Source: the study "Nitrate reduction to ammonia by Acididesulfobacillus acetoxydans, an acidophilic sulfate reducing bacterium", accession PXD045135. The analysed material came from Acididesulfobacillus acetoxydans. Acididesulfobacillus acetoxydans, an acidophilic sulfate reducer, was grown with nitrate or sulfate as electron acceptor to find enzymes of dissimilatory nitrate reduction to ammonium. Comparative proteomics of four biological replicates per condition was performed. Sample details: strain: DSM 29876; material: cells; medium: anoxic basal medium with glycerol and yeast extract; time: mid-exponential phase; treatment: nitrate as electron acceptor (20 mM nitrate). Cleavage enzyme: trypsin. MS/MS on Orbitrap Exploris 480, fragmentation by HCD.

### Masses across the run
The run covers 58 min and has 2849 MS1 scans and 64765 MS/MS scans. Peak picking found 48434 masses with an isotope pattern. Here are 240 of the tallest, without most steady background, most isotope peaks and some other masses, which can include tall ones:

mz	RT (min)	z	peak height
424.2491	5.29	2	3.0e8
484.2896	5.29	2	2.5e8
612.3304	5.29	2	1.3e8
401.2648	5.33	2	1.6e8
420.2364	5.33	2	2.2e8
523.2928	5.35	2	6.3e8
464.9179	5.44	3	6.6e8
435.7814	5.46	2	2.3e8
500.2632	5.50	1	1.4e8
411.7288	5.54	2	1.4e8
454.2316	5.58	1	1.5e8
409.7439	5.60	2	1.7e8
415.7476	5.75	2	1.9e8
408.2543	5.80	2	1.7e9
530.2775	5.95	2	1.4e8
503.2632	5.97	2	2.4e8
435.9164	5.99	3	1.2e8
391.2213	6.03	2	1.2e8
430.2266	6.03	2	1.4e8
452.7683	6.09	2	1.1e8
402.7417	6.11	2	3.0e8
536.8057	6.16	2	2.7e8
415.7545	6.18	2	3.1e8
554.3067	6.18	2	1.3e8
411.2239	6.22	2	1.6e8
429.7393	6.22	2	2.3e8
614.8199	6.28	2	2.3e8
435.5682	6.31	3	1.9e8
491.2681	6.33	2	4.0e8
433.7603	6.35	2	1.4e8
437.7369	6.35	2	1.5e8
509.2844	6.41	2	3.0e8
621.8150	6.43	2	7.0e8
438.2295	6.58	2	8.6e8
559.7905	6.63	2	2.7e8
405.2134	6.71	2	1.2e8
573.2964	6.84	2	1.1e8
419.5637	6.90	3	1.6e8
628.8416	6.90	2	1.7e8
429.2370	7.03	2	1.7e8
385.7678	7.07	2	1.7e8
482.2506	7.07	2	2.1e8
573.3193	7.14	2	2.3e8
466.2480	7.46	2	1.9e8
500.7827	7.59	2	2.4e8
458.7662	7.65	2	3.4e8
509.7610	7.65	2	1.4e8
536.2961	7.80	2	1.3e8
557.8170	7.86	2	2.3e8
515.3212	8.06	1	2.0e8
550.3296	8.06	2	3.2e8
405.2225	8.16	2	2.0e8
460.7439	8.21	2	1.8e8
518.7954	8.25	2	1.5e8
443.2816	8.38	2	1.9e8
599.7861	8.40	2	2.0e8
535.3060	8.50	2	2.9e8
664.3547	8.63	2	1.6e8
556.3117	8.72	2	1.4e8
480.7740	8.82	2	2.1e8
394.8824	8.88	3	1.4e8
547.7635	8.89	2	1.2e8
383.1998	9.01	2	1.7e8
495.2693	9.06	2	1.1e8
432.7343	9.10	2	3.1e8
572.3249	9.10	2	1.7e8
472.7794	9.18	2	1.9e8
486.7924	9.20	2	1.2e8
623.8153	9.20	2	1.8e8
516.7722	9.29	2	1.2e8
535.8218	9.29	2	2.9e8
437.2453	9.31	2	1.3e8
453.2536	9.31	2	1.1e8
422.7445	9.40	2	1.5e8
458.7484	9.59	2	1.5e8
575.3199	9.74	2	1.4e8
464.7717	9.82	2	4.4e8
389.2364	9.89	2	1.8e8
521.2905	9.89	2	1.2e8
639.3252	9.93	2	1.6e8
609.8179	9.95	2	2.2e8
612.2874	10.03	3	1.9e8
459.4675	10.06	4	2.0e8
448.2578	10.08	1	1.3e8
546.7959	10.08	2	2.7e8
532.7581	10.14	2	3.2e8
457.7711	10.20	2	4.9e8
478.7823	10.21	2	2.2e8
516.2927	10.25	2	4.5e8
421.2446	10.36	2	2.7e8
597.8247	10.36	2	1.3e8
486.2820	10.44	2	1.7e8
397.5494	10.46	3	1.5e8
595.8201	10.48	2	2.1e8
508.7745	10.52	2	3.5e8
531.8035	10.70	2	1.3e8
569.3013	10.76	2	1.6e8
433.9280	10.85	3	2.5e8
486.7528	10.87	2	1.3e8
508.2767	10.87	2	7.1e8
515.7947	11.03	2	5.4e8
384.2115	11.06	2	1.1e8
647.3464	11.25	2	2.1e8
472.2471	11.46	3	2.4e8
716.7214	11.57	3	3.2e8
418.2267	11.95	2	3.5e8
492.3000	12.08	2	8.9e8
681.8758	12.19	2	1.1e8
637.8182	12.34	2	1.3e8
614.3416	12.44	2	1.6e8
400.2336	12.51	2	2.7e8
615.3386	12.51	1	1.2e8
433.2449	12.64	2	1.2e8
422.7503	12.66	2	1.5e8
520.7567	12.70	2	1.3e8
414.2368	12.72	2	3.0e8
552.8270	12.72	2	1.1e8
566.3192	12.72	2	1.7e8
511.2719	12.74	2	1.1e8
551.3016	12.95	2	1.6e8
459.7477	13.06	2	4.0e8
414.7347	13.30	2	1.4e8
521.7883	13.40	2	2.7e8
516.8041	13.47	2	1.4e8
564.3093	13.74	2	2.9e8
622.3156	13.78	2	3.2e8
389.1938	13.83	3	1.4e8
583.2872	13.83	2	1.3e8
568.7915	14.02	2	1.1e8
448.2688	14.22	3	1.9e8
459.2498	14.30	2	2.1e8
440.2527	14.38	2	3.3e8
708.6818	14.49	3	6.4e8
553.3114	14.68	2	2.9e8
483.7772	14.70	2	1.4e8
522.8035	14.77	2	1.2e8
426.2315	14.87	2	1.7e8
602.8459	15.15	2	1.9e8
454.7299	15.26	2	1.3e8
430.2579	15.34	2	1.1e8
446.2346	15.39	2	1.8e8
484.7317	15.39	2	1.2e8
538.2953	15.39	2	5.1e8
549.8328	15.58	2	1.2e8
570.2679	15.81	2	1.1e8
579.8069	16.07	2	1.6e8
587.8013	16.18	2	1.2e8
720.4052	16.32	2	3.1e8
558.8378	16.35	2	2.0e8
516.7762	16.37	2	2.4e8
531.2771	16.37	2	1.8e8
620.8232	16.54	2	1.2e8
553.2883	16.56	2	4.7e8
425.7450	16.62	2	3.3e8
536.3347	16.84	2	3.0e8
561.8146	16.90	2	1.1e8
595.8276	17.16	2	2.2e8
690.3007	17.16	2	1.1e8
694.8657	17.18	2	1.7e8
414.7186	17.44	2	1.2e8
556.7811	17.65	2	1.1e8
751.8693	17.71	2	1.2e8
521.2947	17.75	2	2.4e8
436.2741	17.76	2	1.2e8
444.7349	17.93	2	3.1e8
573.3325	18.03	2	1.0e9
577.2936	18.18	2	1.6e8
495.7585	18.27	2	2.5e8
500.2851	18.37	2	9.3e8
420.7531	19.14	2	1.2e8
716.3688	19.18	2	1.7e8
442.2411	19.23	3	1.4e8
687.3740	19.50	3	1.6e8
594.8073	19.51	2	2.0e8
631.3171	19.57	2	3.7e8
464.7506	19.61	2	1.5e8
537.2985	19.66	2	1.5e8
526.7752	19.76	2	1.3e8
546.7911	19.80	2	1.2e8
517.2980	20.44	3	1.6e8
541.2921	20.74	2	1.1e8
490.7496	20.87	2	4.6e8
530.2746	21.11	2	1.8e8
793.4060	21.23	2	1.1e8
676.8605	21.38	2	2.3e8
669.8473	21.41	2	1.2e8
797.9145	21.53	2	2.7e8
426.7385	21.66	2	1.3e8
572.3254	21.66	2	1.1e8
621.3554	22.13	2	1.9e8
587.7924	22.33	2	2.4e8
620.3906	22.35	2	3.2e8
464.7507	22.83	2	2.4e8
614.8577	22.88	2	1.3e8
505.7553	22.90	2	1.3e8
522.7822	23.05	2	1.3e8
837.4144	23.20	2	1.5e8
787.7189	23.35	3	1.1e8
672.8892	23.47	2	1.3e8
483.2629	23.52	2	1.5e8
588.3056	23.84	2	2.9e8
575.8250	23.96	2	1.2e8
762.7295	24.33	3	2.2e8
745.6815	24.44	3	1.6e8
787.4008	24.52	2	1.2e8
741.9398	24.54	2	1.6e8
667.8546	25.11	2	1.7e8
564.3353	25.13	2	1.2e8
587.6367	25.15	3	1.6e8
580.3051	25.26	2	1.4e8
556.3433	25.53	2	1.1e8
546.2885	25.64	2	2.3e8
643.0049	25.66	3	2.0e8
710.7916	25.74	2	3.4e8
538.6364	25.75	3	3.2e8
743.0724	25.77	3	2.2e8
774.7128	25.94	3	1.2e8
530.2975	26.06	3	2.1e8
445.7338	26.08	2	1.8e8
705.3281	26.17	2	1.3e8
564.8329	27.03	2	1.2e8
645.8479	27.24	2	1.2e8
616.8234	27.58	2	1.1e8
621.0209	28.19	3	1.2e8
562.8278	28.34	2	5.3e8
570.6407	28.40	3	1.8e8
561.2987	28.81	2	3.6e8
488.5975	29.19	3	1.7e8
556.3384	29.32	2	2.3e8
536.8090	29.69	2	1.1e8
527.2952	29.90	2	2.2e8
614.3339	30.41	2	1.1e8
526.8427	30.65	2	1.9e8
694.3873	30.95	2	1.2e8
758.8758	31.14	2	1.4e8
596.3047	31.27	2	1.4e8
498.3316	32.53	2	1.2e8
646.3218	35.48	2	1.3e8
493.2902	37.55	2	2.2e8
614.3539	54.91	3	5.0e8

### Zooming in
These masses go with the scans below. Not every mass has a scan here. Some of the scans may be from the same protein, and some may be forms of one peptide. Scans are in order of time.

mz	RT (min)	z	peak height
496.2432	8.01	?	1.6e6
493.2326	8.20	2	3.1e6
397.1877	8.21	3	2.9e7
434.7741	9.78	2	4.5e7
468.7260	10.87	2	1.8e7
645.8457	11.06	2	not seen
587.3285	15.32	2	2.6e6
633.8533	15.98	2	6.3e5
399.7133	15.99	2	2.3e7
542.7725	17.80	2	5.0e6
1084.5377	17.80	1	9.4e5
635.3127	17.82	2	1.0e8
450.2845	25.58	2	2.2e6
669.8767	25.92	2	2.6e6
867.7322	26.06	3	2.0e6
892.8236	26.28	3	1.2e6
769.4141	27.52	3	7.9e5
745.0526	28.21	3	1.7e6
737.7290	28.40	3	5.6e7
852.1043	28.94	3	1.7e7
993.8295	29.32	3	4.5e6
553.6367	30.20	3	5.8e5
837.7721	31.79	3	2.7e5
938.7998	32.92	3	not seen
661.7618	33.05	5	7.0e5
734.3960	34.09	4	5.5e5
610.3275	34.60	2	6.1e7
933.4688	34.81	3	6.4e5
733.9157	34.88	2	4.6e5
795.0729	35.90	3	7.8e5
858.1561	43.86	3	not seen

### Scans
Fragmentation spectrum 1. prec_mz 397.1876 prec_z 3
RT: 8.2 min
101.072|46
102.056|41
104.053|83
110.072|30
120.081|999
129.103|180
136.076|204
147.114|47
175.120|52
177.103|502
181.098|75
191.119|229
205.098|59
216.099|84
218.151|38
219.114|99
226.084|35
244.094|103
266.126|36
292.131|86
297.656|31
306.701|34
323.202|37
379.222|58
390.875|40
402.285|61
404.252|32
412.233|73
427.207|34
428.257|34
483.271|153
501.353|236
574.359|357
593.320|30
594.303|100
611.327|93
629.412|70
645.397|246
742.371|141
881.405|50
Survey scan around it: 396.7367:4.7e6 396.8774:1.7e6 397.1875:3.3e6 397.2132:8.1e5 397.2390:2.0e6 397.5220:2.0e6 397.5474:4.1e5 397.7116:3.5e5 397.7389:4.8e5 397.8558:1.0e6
Best match: GFNEMQAGHAK - 99%
Marked peaks:
immonium F: 120.081
a2: 177.103
y1-H2O: 129.103
y5: 483.271
y7: 742.371
internal NE: 244.094
y6-NH3: 594.303
y6: 611.327
internal NE-CO: 216.099
immonium M: 104.053
y4: 412.233
b2: 205.098
y1: 147.114
immonium Q: 101.072
immonium E: 102.056
y2: 218.151
internal AGH: 266.126
internal NE-H2O: 226.084
y8-H2O 2+: 427.207
y6-NH3 2+: 297.656
immonium H: 110.072

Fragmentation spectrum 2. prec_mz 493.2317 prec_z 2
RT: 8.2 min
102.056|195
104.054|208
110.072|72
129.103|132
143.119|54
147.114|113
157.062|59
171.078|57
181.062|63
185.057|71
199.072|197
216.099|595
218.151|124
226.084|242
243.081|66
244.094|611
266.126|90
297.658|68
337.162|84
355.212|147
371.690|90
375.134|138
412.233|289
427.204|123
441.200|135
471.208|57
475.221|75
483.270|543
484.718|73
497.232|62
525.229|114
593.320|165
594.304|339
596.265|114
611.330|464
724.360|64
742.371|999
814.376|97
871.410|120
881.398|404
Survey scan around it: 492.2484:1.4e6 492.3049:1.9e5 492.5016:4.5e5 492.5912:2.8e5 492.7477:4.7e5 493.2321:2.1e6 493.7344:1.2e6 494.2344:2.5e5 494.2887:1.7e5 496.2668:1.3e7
Compared with scan 1, this peptide measures about 204.09 Da lighter. The two peak together, so the shorter may have broken off the longer in the ion source. Recurring here: scan 1's y1, y2, y4, y5, y6 and y7.
Best match: NEMQAGHAK - 99%
Marked peaks:
y7: 742.371
b2: 244.094
a2: 216.099
y5: 483.270
y6: 611.330
y6-NH3: 594.304
y4: 412.233
b2-H2O: 226.084
immonium M: 104.054
immonium E: 102.056
y3: 355.212
b3: 375.134
y1-H2O: 129.103
y2: 218.151
y8-H2O 2+: 427.204
y8: 871.410
y1: 147.114
internal AGH: 266.126
y7 2+: 371.690
internal AGHA: 337.162
precursor-NH3 2+: 484.718
immonium H: 110.072
y6-NH3 2+: 297.658

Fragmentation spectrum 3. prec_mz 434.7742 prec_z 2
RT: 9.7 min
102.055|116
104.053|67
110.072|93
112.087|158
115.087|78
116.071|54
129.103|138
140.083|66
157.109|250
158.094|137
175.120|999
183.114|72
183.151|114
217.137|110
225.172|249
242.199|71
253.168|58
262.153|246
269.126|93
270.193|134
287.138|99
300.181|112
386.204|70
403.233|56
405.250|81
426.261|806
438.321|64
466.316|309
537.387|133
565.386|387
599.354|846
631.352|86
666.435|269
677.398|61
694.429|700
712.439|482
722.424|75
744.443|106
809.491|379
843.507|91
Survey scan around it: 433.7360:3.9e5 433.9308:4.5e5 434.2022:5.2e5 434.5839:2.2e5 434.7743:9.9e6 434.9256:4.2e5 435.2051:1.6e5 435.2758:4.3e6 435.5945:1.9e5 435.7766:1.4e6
Best match: RLPVVER - 99%
Marked peaks:
y1: 175.120
y5: 599.354
precursor-NH3 2+: 426.261
b6: 694.429
y6: 712.439
b5: 565.386
b4: 466.316
a6: 666.435
y1-H2O: 157.109
immonium R-NH3: 112.087
y1-NH3: 158.094
b2: 270.193
a5: 537.387
immonium E: 102.055
y5 2+: 300.181
y2-NH3: 287.138
a2: 242.199
y3-NH3: 386.204
a4: 438.321
b6-NH3: 677.398
b2-NH3: 253.168
y3: 403.233

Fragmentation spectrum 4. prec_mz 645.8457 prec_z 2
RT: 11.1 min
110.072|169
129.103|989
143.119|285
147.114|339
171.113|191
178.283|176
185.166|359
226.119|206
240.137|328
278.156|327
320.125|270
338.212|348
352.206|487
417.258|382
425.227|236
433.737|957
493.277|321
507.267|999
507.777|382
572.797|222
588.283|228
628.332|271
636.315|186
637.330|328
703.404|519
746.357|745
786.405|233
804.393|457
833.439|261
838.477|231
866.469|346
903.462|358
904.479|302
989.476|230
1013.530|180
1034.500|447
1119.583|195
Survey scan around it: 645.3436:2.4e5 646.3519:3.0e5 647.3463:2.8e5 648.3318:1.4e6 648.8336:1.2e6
Best match: VVRNPHYFMK - 90%
Marked peaks:
b8 2+: 507.267
y1-H2O: 129.103
b7 2+: 433.737
b6: 703.404
b6 2+: 352.206
b7: 866.469
y1: 147.114
precursor-NH3 2+: 637.330
y2: 278.156
y3: 425.227
a7: 838.477
y4: 588.283
b9 2+: 572.797
b8: 1013.530
immonium H: 110.072

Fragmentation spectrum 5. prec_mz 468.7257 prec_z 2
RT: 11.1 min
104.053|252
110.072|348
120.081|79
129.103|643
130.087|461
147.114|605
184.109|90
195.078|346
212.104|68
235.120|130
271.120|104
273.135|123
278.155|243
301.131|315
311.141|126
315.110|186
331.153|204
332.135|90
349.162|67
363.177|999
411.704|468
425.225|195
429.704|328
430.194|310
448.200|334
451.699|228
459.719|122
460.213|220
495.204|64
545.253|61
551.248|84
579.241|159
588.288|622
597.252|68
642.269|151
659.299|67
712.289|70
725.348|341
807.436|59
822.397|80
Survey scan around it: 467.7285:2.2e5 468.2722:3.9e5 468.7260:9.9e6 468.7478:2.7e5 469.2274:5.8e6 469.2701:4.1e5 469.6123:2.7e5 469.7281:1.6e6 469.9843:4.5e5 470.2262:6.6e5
Compared with scan 4, this peptide measures about 354.24 Da lighter. Shared peaks include that scan's y1, y2, y3 and y4. Shifted by that mass: that scan's b6 to 349.162 (b3 here), b8 to 659.299 (b5 here).
Best match: NPHYFMK - 99%
Marked peaks:
y5 2+: 363.177
y1-H2O: 129.103
y4: 588.288
y1: 147.114
y6 2+: 411.704
y1-NH3: 130.087
immonium H: 110.072
b2-NH3: 195.078
y5: 725.348
internal HYF: 448.200
internal HY: 301.131
immonium M: 104.053
y2: 278.155
precursor-NH3 2+: 460.213
b3-H2O: 331.153
y3: 425.225
internal HYFM: 579.241
b5-NH3: 642.269
internal PH: 235.120
internal YF: 311.141
internal HY-CO: 273.135
precursor-H2O 2+: 459.719
a2: 184.109
b3-NH3: 332.135
y6: 822.397
immonium F: 120.081
b2: 212.104
b3: 349.162
b5: 659.299
b4-NH3: 495.204
internal PHYF: 545.253

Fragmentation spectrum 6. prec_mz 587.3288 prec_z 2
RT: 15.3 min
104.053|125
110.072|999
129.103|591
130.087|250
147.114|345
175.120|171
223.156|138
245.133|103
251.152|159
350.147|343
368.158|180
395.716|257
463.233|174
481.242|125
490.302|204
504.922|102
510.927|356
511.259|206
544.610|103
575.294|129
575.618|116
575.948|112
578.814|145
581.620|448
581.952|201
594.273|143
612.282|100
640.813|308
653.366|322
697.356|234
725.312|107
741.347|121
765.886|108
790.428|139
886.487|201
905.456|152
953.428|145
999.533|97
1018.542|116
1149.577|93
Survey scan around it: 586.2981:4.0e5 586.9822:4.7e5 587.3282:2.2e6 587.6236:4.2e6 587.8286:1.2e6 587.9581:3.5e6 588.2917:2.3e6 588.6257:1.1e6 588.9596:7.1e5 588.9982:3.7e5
Best match: MREIEQVIR - 60%
Marked peaks:
y7: 886.487
y1: 175.120
precursor-NH3 2+: 578.814
immonium M: 104.053
b8: 999.533
Likely also present: ETHLMMLDHYSQKK, charge 3, m/z 587.62; its peaks: y1 147.114, b3 368.158, b4 481.242, y4 490.302, b5 612.282, y5 653.366, y9 1149.577

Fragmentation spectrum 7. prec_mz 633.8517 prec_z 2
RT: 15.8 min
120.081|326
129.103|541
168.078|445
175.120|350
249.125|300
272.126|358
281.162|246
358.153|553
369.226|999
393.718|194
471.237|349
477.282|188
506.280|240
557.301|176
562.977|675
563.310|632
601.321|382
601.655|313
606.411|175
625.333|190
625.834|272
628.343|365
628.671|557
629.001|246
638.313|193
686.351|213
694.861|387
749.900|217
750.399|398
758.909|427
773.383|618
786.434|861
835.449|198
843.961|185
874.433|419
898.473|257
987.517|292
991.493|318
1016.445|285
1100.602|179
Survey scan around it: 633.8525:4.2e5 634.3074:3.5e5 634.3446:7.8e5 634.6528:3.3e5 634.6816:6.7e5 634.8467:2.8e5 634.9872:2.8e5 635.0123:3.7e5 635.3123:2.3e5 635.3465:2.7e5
Best match: KPDVVIMDPPR - 60%
Marked peaks:
y3: 369.226
y1: 175.120
precursor-NH3 2+ 13C: 625.834
b8: 898.473
precursor-NH3 2+: 625.333

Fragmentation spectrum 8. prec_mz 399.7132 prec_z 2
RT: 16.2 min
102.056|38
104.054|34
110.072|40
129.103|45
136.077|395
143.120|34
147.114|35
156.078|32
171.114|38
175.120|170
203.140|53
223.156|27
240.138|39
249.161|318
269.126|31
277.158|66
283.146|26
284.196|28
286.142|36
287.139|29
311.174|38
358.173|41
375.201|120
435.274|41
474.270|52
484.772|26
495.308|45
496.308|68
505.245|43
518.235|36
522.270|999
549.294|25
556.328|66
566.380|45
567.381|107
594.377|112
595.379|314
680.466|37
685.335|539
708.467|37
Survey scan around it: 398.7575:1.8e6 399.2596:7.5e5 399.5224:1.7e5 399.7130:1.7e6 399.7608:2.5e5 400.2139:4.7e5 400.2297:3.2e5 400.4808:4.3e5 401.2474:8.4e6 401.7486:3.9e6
Best match: LYFGGNK - 95%
Marked peaks:
y5: 522.270
y6: 685.335
immonium Y: 136.077
a2: 249.161
y4: 375.201
b2: 277.158
y1-H2O: 129.103
y5-NH3: 505.245
y4-NH3: 358.173
y1: 147.114

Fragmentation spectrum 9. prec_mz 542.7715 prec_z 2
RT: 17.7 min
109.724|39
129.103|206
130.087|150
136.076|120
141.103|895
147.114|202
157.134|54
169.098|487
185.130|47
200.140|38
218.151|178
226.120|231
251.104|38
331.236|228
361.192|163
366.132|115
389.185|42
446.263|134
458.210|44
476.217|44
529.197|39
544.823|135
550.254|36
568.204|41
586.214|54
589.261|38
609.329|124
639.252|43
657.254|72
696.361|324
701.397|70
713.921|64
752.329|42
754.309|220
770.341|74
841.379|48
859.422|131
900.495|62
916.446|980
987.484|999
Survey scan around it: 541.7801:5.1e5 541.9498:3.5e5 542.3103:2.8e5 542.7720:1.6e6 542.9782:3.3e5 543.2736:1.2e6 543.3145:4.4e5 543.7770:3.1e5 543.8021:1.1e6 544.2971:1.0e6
Best match: PAGYSYDLAK - 99%
Marked peaks:
y9: 987.484
y8: 916.446
a2: 141.103
b2: 169.098
y6: 696.361
b3: 226.120
y3: 331.236
b7: 754.309
y1-H2O: 129.103
y1: 147.114
y2: 218.151
a4: 361.192
y1-NH3: 130.087
y4: 446.263
y7: 859.422
y5: 609.329
immonium Y: 136.076
internal SYD: 366.132
internal LA-CO: 157.134
internal LA: 185.130
b5-H2O: 458.210
b5: 476.217
b4: 389.185
internal YSYD: 529.197
y2-H2O: 200.140
internal YS: 251.104

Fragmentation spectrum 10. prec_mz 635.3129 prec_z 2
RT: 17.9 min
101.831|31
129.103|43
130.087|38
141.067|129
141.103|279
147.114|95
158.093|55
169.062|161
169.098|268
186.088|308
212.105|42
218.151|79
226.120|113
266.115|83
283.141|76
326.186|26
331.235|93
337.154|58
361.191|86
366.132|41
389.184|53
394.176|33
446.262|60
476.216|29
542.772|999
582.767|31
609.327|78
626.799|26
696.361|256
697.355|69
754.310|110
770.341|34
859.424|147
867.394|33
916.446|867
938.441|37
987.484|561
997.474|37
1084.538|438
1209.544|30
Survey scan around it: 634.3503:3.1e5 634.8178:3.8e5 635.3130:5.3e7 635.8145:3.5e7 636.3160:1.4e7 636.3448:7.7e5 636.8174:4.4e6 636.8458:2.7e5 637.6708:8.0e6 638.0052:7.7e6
Against scan 9, this peptide measures about 185.08 Da heavier. The two peak together, so the shorter may have broken off the longer in the ion source. Shared peaks include scan 9's y2, y3, y4, y5, y6, y7, y8 and y9.
Best match: ANPAGYSYDLAK - 99%
Marked peaks:
y10 2+: 542.772
y8: 916.446
y9: 987.484
y10: 1084.538
b2: 186.088
internal PA-CO: 141.103
internal PA: 169.098
y6: 696.361
b2-NH3: 169.062
y7: 859.424
internal PAG: 226.120
y1: 147.114
y3: 331.235
b3-NH3: 266.115
y2: 218.151
y5: 609.327
b3: 283.141
y4: 446.262
b4-NH3: 337.154
a2: 158.093
internal PAGY: 389.184
y1-H2O: 129.103
internal NP: 212.105
internal SYD: 366.132
y1-NH3: 130.087
b5-NH3: 394.176
internal PAGYS: 476.216
precursor-NH3 2+: 626.799

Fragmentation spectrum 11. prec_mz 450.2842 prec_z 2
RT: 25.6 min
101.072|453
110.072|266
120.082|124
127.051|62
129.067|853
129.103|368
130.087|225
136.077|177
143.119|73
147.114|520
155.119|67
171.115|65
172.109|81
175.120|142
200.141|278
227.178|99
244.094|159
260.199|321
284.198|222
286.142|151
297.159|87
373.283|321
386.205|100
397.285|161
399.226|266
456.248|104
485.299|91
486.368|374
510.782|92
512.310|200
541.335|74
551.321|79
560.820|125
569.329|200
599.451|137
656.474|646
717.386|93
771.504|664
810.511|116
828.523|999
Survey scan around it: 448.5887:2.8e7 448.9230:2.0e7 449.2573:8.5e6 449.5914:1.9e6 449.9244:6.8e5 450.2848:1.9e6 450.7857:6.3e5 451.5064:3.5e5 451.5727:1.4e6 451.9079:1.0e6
Best match: AGDGLLLIK - 99%
Marked peaks:
y8: 828.523
b2: 129.067
y7: 771.504
y6: 656.474
y1: 147.114
a2: 101.072
y4: 486.368
y1-H2O: 129.103
y3: 373.283
y2: 260.199
internal DGLL: 399.226
y1-NH3: 130.087
internal GLL: 284.198
internal GLLL: 397.285
b3: 244.094
internal DGL: 286.142
y5: 599.451
y8-H2O: 810.511
internal LL: 227.178
internal GL-CO: 143.119
internal GL: 171.115

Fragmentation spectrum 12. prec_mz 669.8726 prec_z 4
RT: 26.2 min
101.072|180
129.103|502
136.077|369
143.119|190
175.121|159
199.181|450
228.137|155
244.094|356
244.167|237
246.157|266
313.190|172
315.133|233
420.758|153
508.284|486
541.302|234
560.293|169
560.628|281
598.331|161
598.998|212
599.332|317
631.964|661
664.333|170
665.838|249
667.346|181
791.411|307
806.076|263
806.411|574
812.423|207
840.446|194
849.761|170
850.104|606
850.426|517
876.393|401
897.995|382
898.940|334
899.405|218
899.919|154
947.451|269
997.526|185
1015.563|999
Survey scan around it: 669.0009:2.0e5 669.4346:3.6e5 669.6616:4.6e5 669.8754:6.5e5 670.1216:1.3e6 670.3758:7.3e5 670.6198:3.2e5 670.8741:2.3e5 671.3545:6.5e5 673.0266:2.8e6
Best match: LLNEAVQNPNLDQVIPTYHKIEK - 60%
Marked peaks:
y8: 1015.563
y1-H2O: 129.103
y8 2+: 508.284
a2: 199.181
y15 2+: 897.995
immonium Y: 136.077
y15 3+ 13C: 599.332
b5: 541.302
internal NEA: 315.133
y15 3+: 598.998
internal PNLDQV: 667.346
immonium Q: 101.072

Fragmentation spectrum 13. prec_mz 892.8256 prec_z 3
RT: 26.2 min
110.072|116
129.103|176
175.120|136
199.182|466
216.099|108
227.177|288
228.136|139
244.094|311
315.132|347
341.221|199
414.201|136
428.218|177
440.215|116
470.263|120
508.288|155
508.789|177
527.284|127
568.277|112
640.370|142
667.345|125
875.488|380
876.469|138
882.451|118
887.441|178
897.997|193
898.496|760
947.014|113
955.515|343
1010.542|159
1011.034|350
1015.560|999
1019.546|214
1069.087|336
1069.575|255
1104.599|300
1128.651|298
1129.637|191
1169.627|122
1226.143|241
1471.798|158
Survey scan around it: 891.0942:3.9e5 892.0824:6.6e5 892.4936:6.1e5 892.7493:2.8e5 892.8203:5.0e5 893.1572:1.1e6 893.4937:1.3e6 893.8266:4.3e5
Best match: LLNEAVQNPNLDQVIPTYHKIEK - 90%
Marked peaks:
y8: 1015.560
a2: 199.182
internal NEA: 315.132
y9: 1128.651
b2: 227.177
b3: 341.221
y15 2+: 897.997
internal LNEA: 428.218
y8 2+ 13C: 508.789
y1-H2O: 129.103
y17-NH3 2+: 1010.542
y8 2+: 508.288
b6: 640.370
internal NEAV: 414.201
internal PNLDQV: 667.345
b4: 470.263
internal PNLD: 440.215
immonium H: 110.072
internal PNLDQ: 568.277

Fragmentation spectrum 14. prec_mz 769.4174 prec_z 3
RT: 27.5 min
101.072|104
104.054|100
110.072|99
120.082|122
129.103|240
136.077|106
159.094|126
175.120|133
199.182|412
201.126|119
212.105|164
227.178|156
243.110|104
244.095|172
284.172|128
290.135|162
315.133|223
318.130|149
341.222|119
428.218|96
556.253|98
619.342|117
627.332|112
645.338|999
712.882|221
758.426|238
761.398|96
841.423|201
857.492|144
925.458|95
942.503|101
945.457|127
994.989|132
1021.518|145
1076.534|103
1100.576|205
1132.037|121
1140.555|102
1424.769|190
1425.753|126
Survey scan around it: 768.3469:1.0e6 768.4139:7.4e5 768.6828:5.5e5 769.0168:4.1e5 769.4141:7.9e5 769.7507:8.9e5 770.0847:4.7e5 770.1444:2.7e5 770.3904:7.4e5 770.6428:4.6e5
Relative to scan 13, the neutral mass is about 370.22 Da lighter. Shared peaks include scan 13's b2 and b3. Moved by the same mass, divided by the ion's charge: that scan's y8 to 645.338 (y5 here), y9 to 758.426 (y6 here), y15 2+ to 712.882 (y12 2+ here).
Best match: LLNEAVQNPNLDQVIPTYHK - 90%
Marked peaks:
y5: 645.338
a2: 199.182
y1-H2O: 129.103
y6: 758.426
internal NEA: 315.133
y12 2+: 712.882
y9: 1100.576
y12: 1424.769
internal NE: 244.095
internal NP: 212.105
b2: 227.178
y7: 857.492
y2: 284.172
b3: 341.222
y5-H2O: 627.332
immonium Y: 136.077
immonium Q: 101.072
internal QN: 243.110
b10-NH3: 1076.534
immonium H: 110.072
y13-NH3 2+: 761.398
internal LNEA: 428.218

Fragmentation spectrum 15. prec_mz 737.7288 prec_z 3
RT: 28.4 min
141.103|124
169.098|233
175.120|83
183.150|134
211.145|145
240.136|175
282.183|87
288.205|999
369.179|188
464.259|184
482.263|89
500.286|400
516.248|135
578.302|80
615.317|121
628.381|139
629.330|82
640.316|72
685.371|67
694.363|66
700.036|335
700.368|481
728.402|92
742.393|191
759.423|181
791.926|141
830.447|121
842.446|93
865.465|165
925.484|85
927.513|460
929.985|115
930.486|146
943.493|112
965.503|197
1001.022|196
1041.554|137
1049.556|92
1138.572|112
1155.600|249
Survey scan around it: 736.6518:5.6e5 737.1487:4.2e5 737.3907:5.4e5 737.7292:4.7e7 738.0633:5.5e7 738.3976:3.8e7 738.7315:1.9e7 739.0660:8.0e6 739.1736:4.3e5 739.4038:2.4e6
Best match: IPAAEFVNTINNPAMKPDIR - 99%
Marked peaks:
y2: 288.205
y19 3+ 13C: 700.368
y8: 927.513
y4: 500.286
y19 3+: 700.036
y10: 1155.600
internal PA: 169.098
y17 2+: 965.503
y18 2+: 1001.022
y13 2+: 742.393
internal PAAE: 369.179
y8 2+: 464.259
y6: 759.423
internal PAA: 240.136
y15 2+: 865.465
y16 2+ 13C: 930.486
b2: 211.145
y14 2+: 791.926
y5: 628.381
y9: 1041.554
internal PAAEF: 516.248
a2: 183.150
internal PA-CO: 141.103
internal PAAEFV: 615.317
y16 2+: 929.985
b9: 943.493
y10-NH3: 1138.572
b8: 842.446
b7: 728.402
y19 2+: 1049.556
b5: 482.263
b3: 282.183
b9-H2O: 925.484
y1: 175.120
b6: 629.330
y10 2+: 578.302
internal PAMKPD: 640.316
y12 2+: 685.371

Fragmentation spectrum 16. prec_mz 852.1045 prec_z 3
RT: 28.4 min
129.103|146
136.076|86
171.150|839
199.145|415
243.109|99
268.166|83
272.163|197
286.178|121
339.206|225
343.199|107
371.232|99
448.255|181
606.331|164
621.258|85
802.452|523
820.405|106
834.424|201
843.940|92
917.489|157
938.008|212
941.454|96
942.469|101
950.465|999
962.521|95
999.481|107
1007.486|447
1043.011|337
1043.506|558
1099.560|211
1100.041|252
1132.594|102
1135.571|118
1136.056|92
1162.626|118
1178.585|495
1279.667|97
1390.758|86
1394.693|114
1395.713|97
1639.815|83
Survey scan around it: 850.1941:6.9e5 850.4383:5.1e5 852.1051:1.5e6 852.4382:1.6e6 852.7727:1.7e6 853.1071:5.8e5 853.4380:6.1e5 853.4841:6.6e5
Best match: VVSALANPYSSADFSKDPVGTGPFK - 99%
Marked peaks:
y18 2+: 950.465
a2: 171.150
y20 2+ 13C: 1043.506
y8: 802.452
y23 2+: 1178.585
y19 2+: 1007.486
b2: 199.145
y20 2+: 1043.011
b4-H2O: 339.206
y21 2+: 1099.560
internal SAL: 272.163
y4: 448.255
y6: 606.331
y9: 917.489
y1-H2O: 129.103
b3: 286.178
y13: 1394.693
internal SALA: 343.199
y16 2+: 820.405
y11: 1132.594
internal VSAL: 371.232
y12: 1279.667
y18-H2O 2+: 941.454
immonium Y: 136.076
internal PYSSAD: 621.258
b3-H2O: 268.166
y16: 1639.815

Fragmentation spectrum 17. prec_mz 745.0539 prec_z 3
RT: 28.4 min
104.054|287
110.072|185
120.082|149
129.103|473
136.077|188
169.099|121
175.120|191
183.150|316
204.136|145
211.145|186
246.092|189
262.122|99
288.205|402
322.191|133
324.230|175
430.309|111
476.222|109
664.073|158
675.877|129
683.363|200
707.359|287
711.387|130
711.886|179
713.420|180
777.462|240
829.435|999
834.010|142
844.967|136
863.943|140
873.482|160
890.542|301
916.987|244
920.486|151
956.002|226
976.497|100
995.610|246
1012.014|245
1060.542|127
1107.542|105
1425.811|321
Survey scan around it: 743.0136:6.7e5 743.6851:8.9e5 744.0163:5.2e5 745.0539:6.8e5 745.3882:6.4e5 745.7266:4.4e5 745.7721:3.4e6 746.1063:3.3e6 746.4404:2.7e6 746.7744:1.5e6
Best match: IPAAEFVNTINNPAMKPDIR with a sodium ion in place of a proton (+21.982 Da) (unlocalised) - 40%
Marked peaks:
y2: 288.205
a2: 183.150
immonium M: 104.054
y19 3+: 707.359
y18 2+: 1012.014
y1: 175.120
b2: 211.145
immonium F: 120.082
y19 2+: 1060.542
y17 2+: 976.497

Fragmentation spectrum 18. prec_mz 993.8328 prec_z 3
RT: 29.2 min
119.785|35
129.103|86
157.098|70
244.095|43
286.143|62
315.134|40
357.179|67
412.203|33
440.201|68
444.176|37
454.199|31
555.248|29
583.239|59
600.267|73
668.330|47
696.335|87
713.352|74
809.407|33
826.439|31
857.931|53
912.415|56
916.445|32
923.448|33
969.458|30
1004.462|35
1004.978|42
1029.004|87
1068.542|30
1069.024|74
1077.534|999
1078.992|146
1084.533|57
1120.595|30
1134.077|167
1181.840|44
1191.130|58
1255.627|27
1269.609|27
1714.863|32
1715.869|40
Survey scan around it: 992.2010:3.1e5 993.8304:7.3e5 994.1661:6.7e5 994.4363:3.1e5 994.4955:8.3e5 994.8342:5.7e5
Best match: GVEANEILPPNMPGYKANPAGYSYDLAK - 90%
Marked peaks:
y20 2+: 1077.534
y21 2+: 1134.077
y19 2+: 1029.004
b7-NH3: 696.335
a2: 129.103
b7: 713.352
y20-NH3 2+: 1069.024
b6: 600.267
b2: 157.098
internal PPNM: 440.201
b4: 357.179
b3: 286.143
b6-NH3: 583.239
y10: 1084.533
y16 2+: 857.931
internal NE: 244.095
internal EAN: 315.134
y16 13C: 1715.869
internal EANE: 444.176
y15 2+: 809.407
y17 2+: 923.448
y8: 916.445
y16: 1714.863
b5-NH3: 454.199
b8: 826.439
y20-H2O 2+: 1068.542
y9-H2O: 969.458
y12: 1269.609

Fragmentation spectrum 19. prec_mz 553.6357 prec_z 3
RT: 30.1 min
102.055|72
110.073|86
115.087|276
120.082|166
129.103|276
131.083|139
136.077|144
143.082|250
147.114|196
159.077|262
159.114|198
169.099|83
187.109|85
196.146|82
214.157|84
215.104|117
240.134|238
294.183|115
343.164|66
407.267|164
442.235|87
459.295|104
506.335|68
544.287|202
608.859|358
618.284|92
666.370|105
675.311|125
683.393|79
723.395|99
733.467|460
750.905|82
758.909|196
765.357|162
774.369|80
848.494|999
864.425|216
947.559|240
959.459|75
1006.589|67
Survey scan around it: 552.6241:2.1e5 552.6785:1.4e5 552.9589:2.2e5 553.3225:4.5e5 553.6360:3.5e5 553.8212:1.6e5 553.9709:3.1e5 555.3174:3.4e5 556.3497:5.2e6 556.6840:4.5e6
Best match: AAANDPIVANIQAQLK + a sodium ion in place of a proton (+21.982 Da) (site open) - 90%
Marked peaks:
y1-H2O: 129.103
a2: 115.087
b2: 143.082
y14 2+: 758.909
y1: 147.114
b7: 675.311
y5 2+: 294.183
y12 2+: 666.370
y4: 459.295
y13 2+: 723.395
b8: 774.369
b10: 959.459

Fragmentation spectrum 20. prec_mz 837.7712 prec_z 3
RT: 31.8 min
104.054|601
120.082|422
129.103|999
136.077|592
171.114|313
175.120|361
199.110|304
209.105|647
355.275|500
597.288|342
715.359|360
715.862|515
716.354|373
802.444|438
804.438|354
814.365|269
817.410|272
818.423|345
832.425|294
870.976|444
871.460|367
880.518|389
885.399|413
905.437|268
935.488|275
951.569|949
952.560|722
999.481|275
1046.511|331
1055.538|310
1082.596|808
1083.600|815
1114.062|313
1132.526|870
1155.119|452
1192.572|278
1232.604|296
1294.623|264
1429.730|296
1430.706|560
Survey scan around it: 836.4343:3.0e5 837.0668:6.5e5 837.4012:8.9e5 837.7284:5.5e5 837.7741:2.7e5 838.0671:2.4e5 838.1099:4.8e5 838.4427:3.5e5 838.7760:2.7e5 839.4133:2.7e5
Best match: KIIPDLAEAMPTVSNNGTTYTFK - 90%
Marked peaks:
y1-H2O: 129.103
b9: 951.569
y10: 1132.526
b10 13C: 1083.600
b10: 1082.596
immonium M: 104.054
immonium Y: 136.077
y13 2+ 13C: 715.862
b3: 355.275
immonium F: 120.082
b8: 880.518
y13 2+: 715.359
internal PDLAEA: 597.288
y13: 1429.730
y7: 817.410

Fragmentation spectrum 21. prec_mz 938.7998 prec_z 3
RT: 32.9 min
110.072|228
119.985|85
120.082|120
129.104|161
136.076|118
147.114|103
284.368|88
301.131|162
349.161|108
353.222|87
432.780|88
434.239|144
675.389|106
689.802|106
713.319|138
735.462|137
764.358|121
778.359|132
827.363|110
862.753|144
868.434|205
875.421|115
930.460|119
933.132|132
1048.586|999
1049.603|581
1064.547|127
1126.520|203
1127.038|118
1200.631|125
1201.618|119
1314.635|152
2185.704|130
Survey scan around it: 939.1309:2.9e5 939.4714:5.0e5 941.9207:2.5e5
Best match: NPHYFM(+15.99)KDQYGQQLPYLAGITWK - 90%
Marked peaks:
y9: 1048.586
immonium H: 110.072
y21 3+: 868.434
y1-H2O: 129.104
y3: 434.239
precursor-NH3 3+: 933.132
immonium F: 120.082
immonium Y: 136.076
b13 2+: 827.363
b3: 349.161
y6: 675.389
y1: 147.114

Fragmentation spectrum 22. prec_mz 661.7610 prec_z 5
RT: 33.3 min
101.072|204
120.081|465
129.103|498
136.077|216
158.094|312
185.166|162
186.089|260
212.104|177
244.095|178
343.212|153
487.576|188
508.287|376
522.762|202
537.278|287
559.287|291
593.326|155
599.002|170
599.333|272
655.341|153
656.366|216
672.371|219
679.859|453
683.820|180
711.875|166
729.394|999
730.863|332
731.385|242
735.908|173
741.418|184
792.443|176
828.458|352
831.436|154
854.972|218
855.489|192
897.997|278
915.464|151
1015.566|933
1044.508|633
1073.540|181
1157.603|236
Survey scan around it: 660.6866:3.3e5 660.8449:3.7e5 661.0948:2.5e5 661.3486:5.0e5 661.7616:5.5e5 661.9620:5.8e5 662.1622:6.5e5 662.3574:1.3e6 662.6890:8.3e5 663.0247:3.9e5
Compared with scan 13, the neutral mass is about 628.31 Da heavier. Recurring here: that scan's y8, y8 2+ and y15 2+.
Best match: NATVDKLLNEAVQNPNLDQVIPTYHKIEK - 60%
Marked peaks:
y8: 1015.566
y1-H2O: 129.103
y8 2+: 508.287
a2: 158.094
y15 2+: 897.997
y15 3+ 13C: 599.333
b2: 186.089
immonium Y: 136.077
immonium Q: 101.072
y13 2+: 792.443
y12 2+: 735.908
y15 3+: 599.002

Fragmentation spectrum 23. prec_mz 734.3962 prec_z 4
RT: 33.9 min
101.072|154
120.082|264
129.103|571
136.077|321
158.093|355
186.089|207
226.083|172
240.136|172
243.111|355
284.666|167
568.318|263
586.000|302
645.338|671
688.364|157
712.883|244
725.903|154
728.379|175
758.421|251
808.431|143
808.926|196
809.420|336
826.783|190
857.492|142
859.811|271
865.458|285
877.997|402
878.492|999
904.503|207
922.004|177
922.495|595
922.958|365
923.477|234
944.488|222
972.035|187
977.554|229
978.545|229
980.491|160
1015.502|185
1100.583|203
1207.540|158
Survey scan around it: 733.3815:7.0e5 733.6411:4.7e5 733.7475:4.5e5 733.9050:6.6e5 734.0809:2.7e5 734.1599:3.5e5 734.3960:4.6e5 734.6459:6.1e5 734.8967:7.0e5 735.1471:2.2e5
Compared with scan 14, the neutral mass is about 628.33 Da heavier. Shared peaks include that scan's y5, y6, y7, y9 and y12 2+.
Best match: NATVDKLLNEAVQNPNLDQVIPTYHK - 60%
Marked peaks:
y5: 645.338
y1-H2O: 129.103
a2: 158.093
immonium Y: 136.077
y6: 758.421
y12 2+: 712.883
b2: 186.089
y9: 1100.583
immonium Q: 101.072
y7: 857.492

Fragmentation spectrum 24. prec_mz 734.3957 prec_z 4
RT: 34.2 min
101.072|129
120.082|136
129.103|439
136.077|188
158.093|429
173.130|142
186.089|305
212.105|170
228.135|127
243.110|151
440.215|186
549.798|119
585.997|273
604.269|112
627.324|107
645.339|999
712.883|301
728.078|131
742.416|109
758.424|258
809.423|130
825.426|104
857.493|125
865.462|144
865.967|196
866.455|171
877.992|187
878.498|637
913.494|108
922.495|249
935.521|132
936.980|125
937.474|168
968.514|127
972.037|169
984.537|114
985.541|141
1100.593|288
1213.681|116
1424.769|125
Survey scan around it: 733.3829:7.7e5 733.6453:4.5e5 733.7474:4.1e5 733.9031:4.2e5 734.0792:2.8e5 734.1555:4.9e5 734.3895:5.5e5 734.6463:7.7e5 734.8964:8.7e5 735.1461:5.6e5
Against scan 14, the neutral mass is about 628.32 Da heavier. Shared peaks include scan 14's y5, y6, y7, y9, y12 and y12 2+.
Best match: NATVDKLLNEAVQNPNLDQVIPTYHK - 90%
Marked peaks:
y5: 645.339
y1-H2O: 129.103
a2: 158.093
b2: 186.089
y12 2+: 712.883
y9: 1100.593
y6: 758.424
immonium Y: 136.077
internal PNLD: 440.215
internal NP: 212.105
internal QN: 243.110
y8: 985.541
immonium Q: 101.072
y8-NH3: 968.514
internal LN: 228.135
y7: 857.493
y12: 1424.769
b10 2+: 549.798
y10: 1213.681
b7: 742.416
y5-H2O: 627.324
y14-NH3 2+: 825.426

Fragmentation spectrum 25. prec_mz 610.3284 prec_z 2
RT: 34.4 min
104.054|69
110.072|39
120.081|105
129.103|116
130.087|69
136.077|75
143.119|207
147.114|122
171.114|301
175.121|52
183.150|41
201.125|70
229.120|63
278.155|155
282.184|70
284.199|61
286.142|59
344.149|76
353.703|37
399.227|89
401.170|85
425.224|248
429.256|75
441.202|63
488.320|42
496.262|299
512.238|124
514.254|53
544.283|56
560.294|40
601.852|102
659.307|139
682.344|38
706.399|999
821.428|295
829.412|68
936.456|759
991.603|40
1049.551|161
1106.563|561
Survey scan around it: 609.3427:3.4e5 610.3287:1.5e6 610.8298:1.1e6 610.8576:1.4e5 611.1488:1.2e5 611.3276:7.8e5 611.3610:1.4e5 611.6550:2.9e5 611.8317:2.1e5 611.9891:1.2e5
Best match: LGIDDPIAFMK - 99%
Marked peaks:
y6: 706.399
y8: 936.456
y10: 1106.563
b2: 171.114
y4: 496.262
y7: 821.428
y3: 425.224
a2: 143.119
y2: 278.155
y1: 147.114
y1-H2O: 129.103
immonium F: 120.081
b4: 399.227
internal GIDD: 401.170
internal IDD: 344.149
internal PIAF: 429.256
internal PIA: 282.184
internal ID-CO: 201.125
immonium M: 104.054
y1-NH3: 130.087
internal IDDP: 441.202
internal ID: 229.120
b3: 284.199
internal GID: 286.142
b5: 514.254
internal PIAFM: 560.294
y6 2+: 353.703

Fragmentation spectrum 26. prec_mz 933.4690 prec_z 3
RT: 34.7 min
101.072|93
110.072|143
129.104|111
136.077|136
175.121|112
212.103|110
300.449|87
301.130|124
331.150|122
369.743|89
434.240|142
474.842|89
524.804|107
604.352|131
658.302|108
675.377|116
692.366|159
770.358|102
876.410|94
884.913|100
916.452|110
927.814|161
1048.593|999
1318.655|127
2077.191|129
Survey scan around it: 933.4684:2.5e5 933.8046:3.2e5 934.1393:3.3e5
Against scan 21, the neutral mass is about 15.99 Da lighter. Shared peaks include scan 21's y3, y6 and y9.
Best match: NPHYFMKDQYGQQLPYLAGITWK - 60%
Marked peaks:
y9: 1048.593
immonium H: 110.072
y3: 434.240
immonium Y: 136.077
y5: 604.352
internal HY: 301.130
b3-H2O: 331.150
y6: 675.377
y1-H2O: 129.104
b2: 212.103
y9 2+: 524.804
immonium Q: 101.072

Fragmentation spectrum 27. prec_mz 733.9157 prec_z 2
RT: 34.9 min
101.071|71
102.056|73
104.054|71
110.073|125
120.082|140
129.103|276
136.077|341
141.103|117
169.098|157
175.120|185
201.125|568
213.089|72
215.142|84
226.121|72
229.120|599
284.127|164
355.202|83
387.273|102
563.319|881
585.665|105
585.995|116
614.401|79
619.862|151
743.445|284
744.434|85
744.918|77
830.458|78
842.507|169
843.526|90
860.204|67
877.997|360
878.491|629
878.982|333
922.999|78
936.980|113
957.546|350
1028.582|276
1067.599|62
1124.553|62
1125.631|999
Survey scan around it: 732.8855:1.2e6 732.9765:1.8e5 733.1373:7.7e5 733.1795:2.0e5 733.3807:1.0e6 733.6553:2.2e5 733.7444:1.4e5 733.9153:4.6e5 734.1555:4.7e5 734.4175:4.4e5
Best match: DILPADVEQVVIR - 99%
Marked peaks:
y10: 1125.631
y10 2+: 563.319
b2: 229.120
a2: 201.125
y8: 957.546
y6: 743.445
y9: 1028.582
y1: 175.120
y7: 842.507
internal PAD: 284.127
internal PA: 169.098
y11 2+: 619.862
internal PA-CO: 141.103
y3: 387.273
y5: 614.401
immonium E: 102.056
immonium Q: 101.071

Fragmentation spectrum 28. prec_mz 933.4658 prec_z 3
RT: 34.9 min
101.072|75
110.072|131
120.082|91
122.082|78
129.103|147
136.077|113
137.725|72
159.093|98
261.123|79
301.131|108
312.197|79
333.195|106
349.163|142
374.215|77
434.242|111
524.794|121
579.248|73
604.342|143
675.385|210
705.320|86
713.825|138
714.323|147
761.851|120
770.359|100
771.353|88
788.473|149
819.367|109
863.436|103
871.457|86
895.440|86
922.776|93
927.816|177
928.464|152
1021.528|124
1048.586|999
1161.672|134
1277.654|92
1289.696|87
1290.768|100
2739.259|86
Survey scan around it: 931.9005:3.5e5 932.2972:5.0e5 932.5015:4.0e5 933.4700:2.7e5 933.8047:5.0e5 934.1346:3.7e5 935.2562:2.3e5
Compared with scan 21, this peptide measures about 16.00 Da lighter. The peaks in common include scan 21's b3, y3, y6 and y9. Shifted by that mass, divided by the ion's charge: that scan's b13 2+ to 819.367.
Best match: NPHYFMKDQYGQQLPYLAGITWK - 90%
Marked peaks:
y9: 1048.586
y6: 675.385
y7: 788.473
y1-H2O: 129.103
y5: 604.342
b3: 349.163
y10: 1161.672
immonium H: 110.072
y9 2+: 524.794
immonium Y: 136.077
y3: 434.242
b13 2+: 819.367
internal HY: 301.131
y2: 333.195
immonium W: 159.093
immonium F: 120.082
internal PY: 261.123
immonium Q: 101.072

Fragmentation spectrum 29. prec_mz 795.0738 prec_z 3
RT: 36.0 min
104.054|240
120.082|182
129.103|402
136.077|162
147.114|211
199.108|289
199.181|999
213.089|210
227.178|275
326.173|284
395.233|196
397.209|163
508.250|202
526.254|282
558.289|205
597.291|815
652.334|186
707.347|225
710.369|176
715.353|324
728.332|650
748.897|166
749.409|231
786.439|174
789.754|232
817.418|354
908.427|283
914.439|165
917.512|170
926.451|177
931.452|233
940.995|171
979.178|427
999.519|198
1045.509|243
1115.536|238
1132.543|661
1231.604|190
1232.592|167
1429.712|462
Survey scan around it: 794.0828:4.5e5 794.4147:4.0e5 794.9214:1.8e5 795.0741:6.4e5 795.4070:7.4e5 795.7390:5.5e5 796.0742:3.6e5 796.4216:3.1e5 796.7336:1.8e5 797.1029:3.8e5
Compared with scan 20, this peptide measures about 128.09 Da lighter. The peaks in common include that scan's y7, y10, y13 and y13 2+. Shifted by that mass: scan 20's b3 to 227.178 (b2 here).
Best match: IIPDLAEAMPTVSNNGTTYTFK - 90%
Marked peaks:
a2: 199.181
internal PDLAEA: 597.291
y10: 1132.543
y13: 1429.712
y1-H2O: 129.103
y7: 817.418
y13 2+: 715.353
internal PT: 199.108
internal IPD: 326.173
internal PDLAE: 526.254
b2: 227.178
y9: 1045.509
immonium M: 104.054
y8: 931.452
y1: 147.114
internal PD: 213.089
y4: 558.289
y3: 395.233
y11: 1231.604
immonium F: 120.082
y8-NH3: 914.439
internal PDLA: 397.209
immonium Y: 136.077

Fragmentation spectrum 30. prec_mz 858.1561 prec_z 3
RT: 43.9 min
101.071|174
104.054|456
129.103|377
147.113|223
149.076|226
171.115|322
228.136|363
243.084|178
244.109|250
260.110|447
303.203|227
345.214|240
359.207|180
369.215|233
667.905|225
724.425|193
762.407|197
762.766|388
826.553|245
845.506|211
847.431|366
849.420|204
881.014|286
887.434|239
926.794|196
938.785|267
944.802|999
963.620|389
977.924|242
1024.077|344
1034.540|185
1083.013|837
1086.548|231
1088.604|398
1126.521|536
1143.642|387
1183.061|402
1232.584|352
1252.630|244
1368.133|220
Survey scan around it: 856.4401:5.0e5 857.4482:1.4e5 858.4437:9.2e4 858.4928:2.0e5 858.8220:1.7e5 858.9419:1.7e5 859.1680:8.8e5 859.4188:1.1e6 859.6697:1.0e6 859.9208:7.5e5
Best match: VAVQEGDIANELLASVHPLTIVGVK - 90%
Marked peaks:
b11: 1126.521
y22-NH3 2+: 1143.642
y1-H2O: 129.103
b2: 171.115
y17 2+: 881.014
y8: 826.553
y3: 303.203
y1: 147.113
y16 2+: 845.506
immonium Q: 101.071

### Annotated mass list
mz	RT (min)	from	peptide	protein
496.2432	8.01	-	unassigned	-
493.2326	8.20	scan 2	NEMQAGHAK	Periplasmic oligopeptide-binding protein (A0A8S0WWL1)
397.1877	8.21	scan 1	GFNEMQAGHAK	Periplasmic oligopeptide-binding protein (A0A8S0WWL1)
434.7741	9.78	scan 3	RLPVVER	CBS domain pair protein (A0A8S0WFI1)
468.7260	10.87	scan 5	NPHYFMK	Periplasmic oligopeptide-binding protein (A0A8S0WWL1)
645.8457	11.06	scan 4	VVRNPHYFMK	Periplasmic oligopeptide-binding protein (A0A8S0WWL1)
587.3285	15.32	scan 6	MREIEQVIR (uncertain)	DNA polymerase III subunit delta (A0A8S0X2P7), if the peptide is right
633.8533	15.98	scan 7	KPDVVIMDPPR (uncertain)	23S rRNA (Uracil(1939)-C(5))-methyltransferase RlmD (A0A8S0X6B6), if the peptide is right
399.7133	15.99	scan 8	LYFGGNK	23S rRNA (Uracil(1939)-C(5))-methyltransferase RlmD (A0A8S0X6B6)
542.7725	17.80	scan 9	PAGYSYDLAK	Periplasmic oligopeptide-binding protein (A0A8S0WWL1)
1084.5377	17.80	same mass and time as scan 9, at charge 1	PAGYSYDLAK	Periplasmic oligopeptide-binding protein (A0A8S0WWL1)
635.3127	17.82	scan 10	ANPAGYSYDLAK	Periplasmic oligopeptide-binding protein (A0A8S0WWL1)
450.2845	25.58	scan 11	AGDGLLLIK	23S rRNA (Uracil(1939)-C(5))-methyltransferase RlmD (A0A8S0X6B6)
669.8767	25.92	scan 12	LLNEAVQNPNLDQVIPTYHKIEK (uncertain)	Periplasmic oligopeptide-binding protein (A0A8S0WWL1), if the peptide is right
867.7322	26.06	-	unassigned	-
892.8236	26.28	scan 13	LLNEAVQNPNLDQVIPTYHKIEK	Periplasmic oligopeptide-binding protein (A0A8S0WWL1)
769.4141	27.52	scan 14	LLNEAVQNPNLDQVIPTYHK	Periplasmic oligopeptide-binding protein (A0A8S0WWL1)
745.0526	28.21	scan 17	IPAAEFVNTINNPAMKPDIR, carrying a sodium ion in place of a proton (+21.982 Da) at an undetermined site (only a guess)	Periplasmic oligopeptide-binding protein (A0A8S0WWL1), if the peptide is right
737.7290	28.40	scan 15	IPAAEFVNTINNPAMKPDIR	Periplasmic oligopeptide-binding protein (A0A8S0WWL1)
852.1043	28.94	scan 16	VVSALANPYSSADFSKDPVGTGPFK	Periplasmic oligopeptide-binding protein (A0A8S0WWL1)
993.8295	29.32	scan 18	GVEANEILPPNMPGYKANPAGYSYDLAK	Periplasmic oligopeptide-binding protein (A0A8S0WWL1)
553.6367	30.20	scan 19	AAANDPIVANIQAQLK + a sodium ion in place of a proton (+21.982 Da) (site open)	Periplasmic oligopeptide-binding protein (A0A8S0WWL1)
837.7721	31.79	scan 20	KIIPDLAEAMPTVSNNGTTYTFK	Periplasmic oligopeptide-binding protein (A0A8S0WWL1)
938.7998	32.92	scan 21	NPHYFM(+15.99)KDQYGQQLPYLAGITWK	Periplasmic oligopeptide-binding protein (A0A8S0WWL1)
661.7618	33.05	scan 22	NATVDKLLNEAVQNPNLDQVIPTYHKIEK (uncertain)	Periplasmic oligopeptide-binding protein (A0A8S0WWL1), if the peptide is right
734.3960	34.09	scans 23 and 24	NATVDKLLNEAVQNPNLDQVIPTYHK	Periplasmic oligopeptide-binding protein (A0A8S0WWL1)
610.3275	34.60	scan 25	LGIDDPIAFMK	Periplasmic oligopeptide-binding protein (A0A8S0WWL1)
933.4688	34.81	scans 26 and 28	NPHYFMKDQYGQQLPYLAGITWK	Periplasmic oligopeptide-binding protein (A0A8S0WWL1)
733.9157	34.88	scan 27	DILPADVEQVVIR	DNA polymerase III subunit delta (A0A8S0X2P7)
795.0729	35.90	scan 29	IIPDLAEAMPTVSNNGTTYTFK	Periplasmic oligopeptide-binding protein (A0A8S0WWL1)
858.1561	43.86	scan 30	VAVQEGDIANELLASVHPLTIVGVK	histidine kinase (A0A8S0WPF4)

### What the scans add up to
- Scans 1, 2, 4, 5, 9, 10, 13, 14, 15, 16, 18, 19, 20, 21, 24, 25, 28 and 29: 17 peptides of Periplasmic oligopeptide-binding protein (DEACI_1014, A0A8S0WWL1). These scans cover residues 97-119, 162-172, 212-236, 248-284, 295-314, 359-386, 411-426 and 488-516 of its 569 residues. Scans 12, 17, 22, 23 and 26 may belong here too.
- Scans 8 and 11: 2 peptides of 23S rRNA (Uracil(1939)-C(5))-methyltransferase RlmD (DEACI_2851, A0A8S0X6B6). These scans cover residues 5-11 and 405-413 of its 638 residues. Scan 7 may belong here too.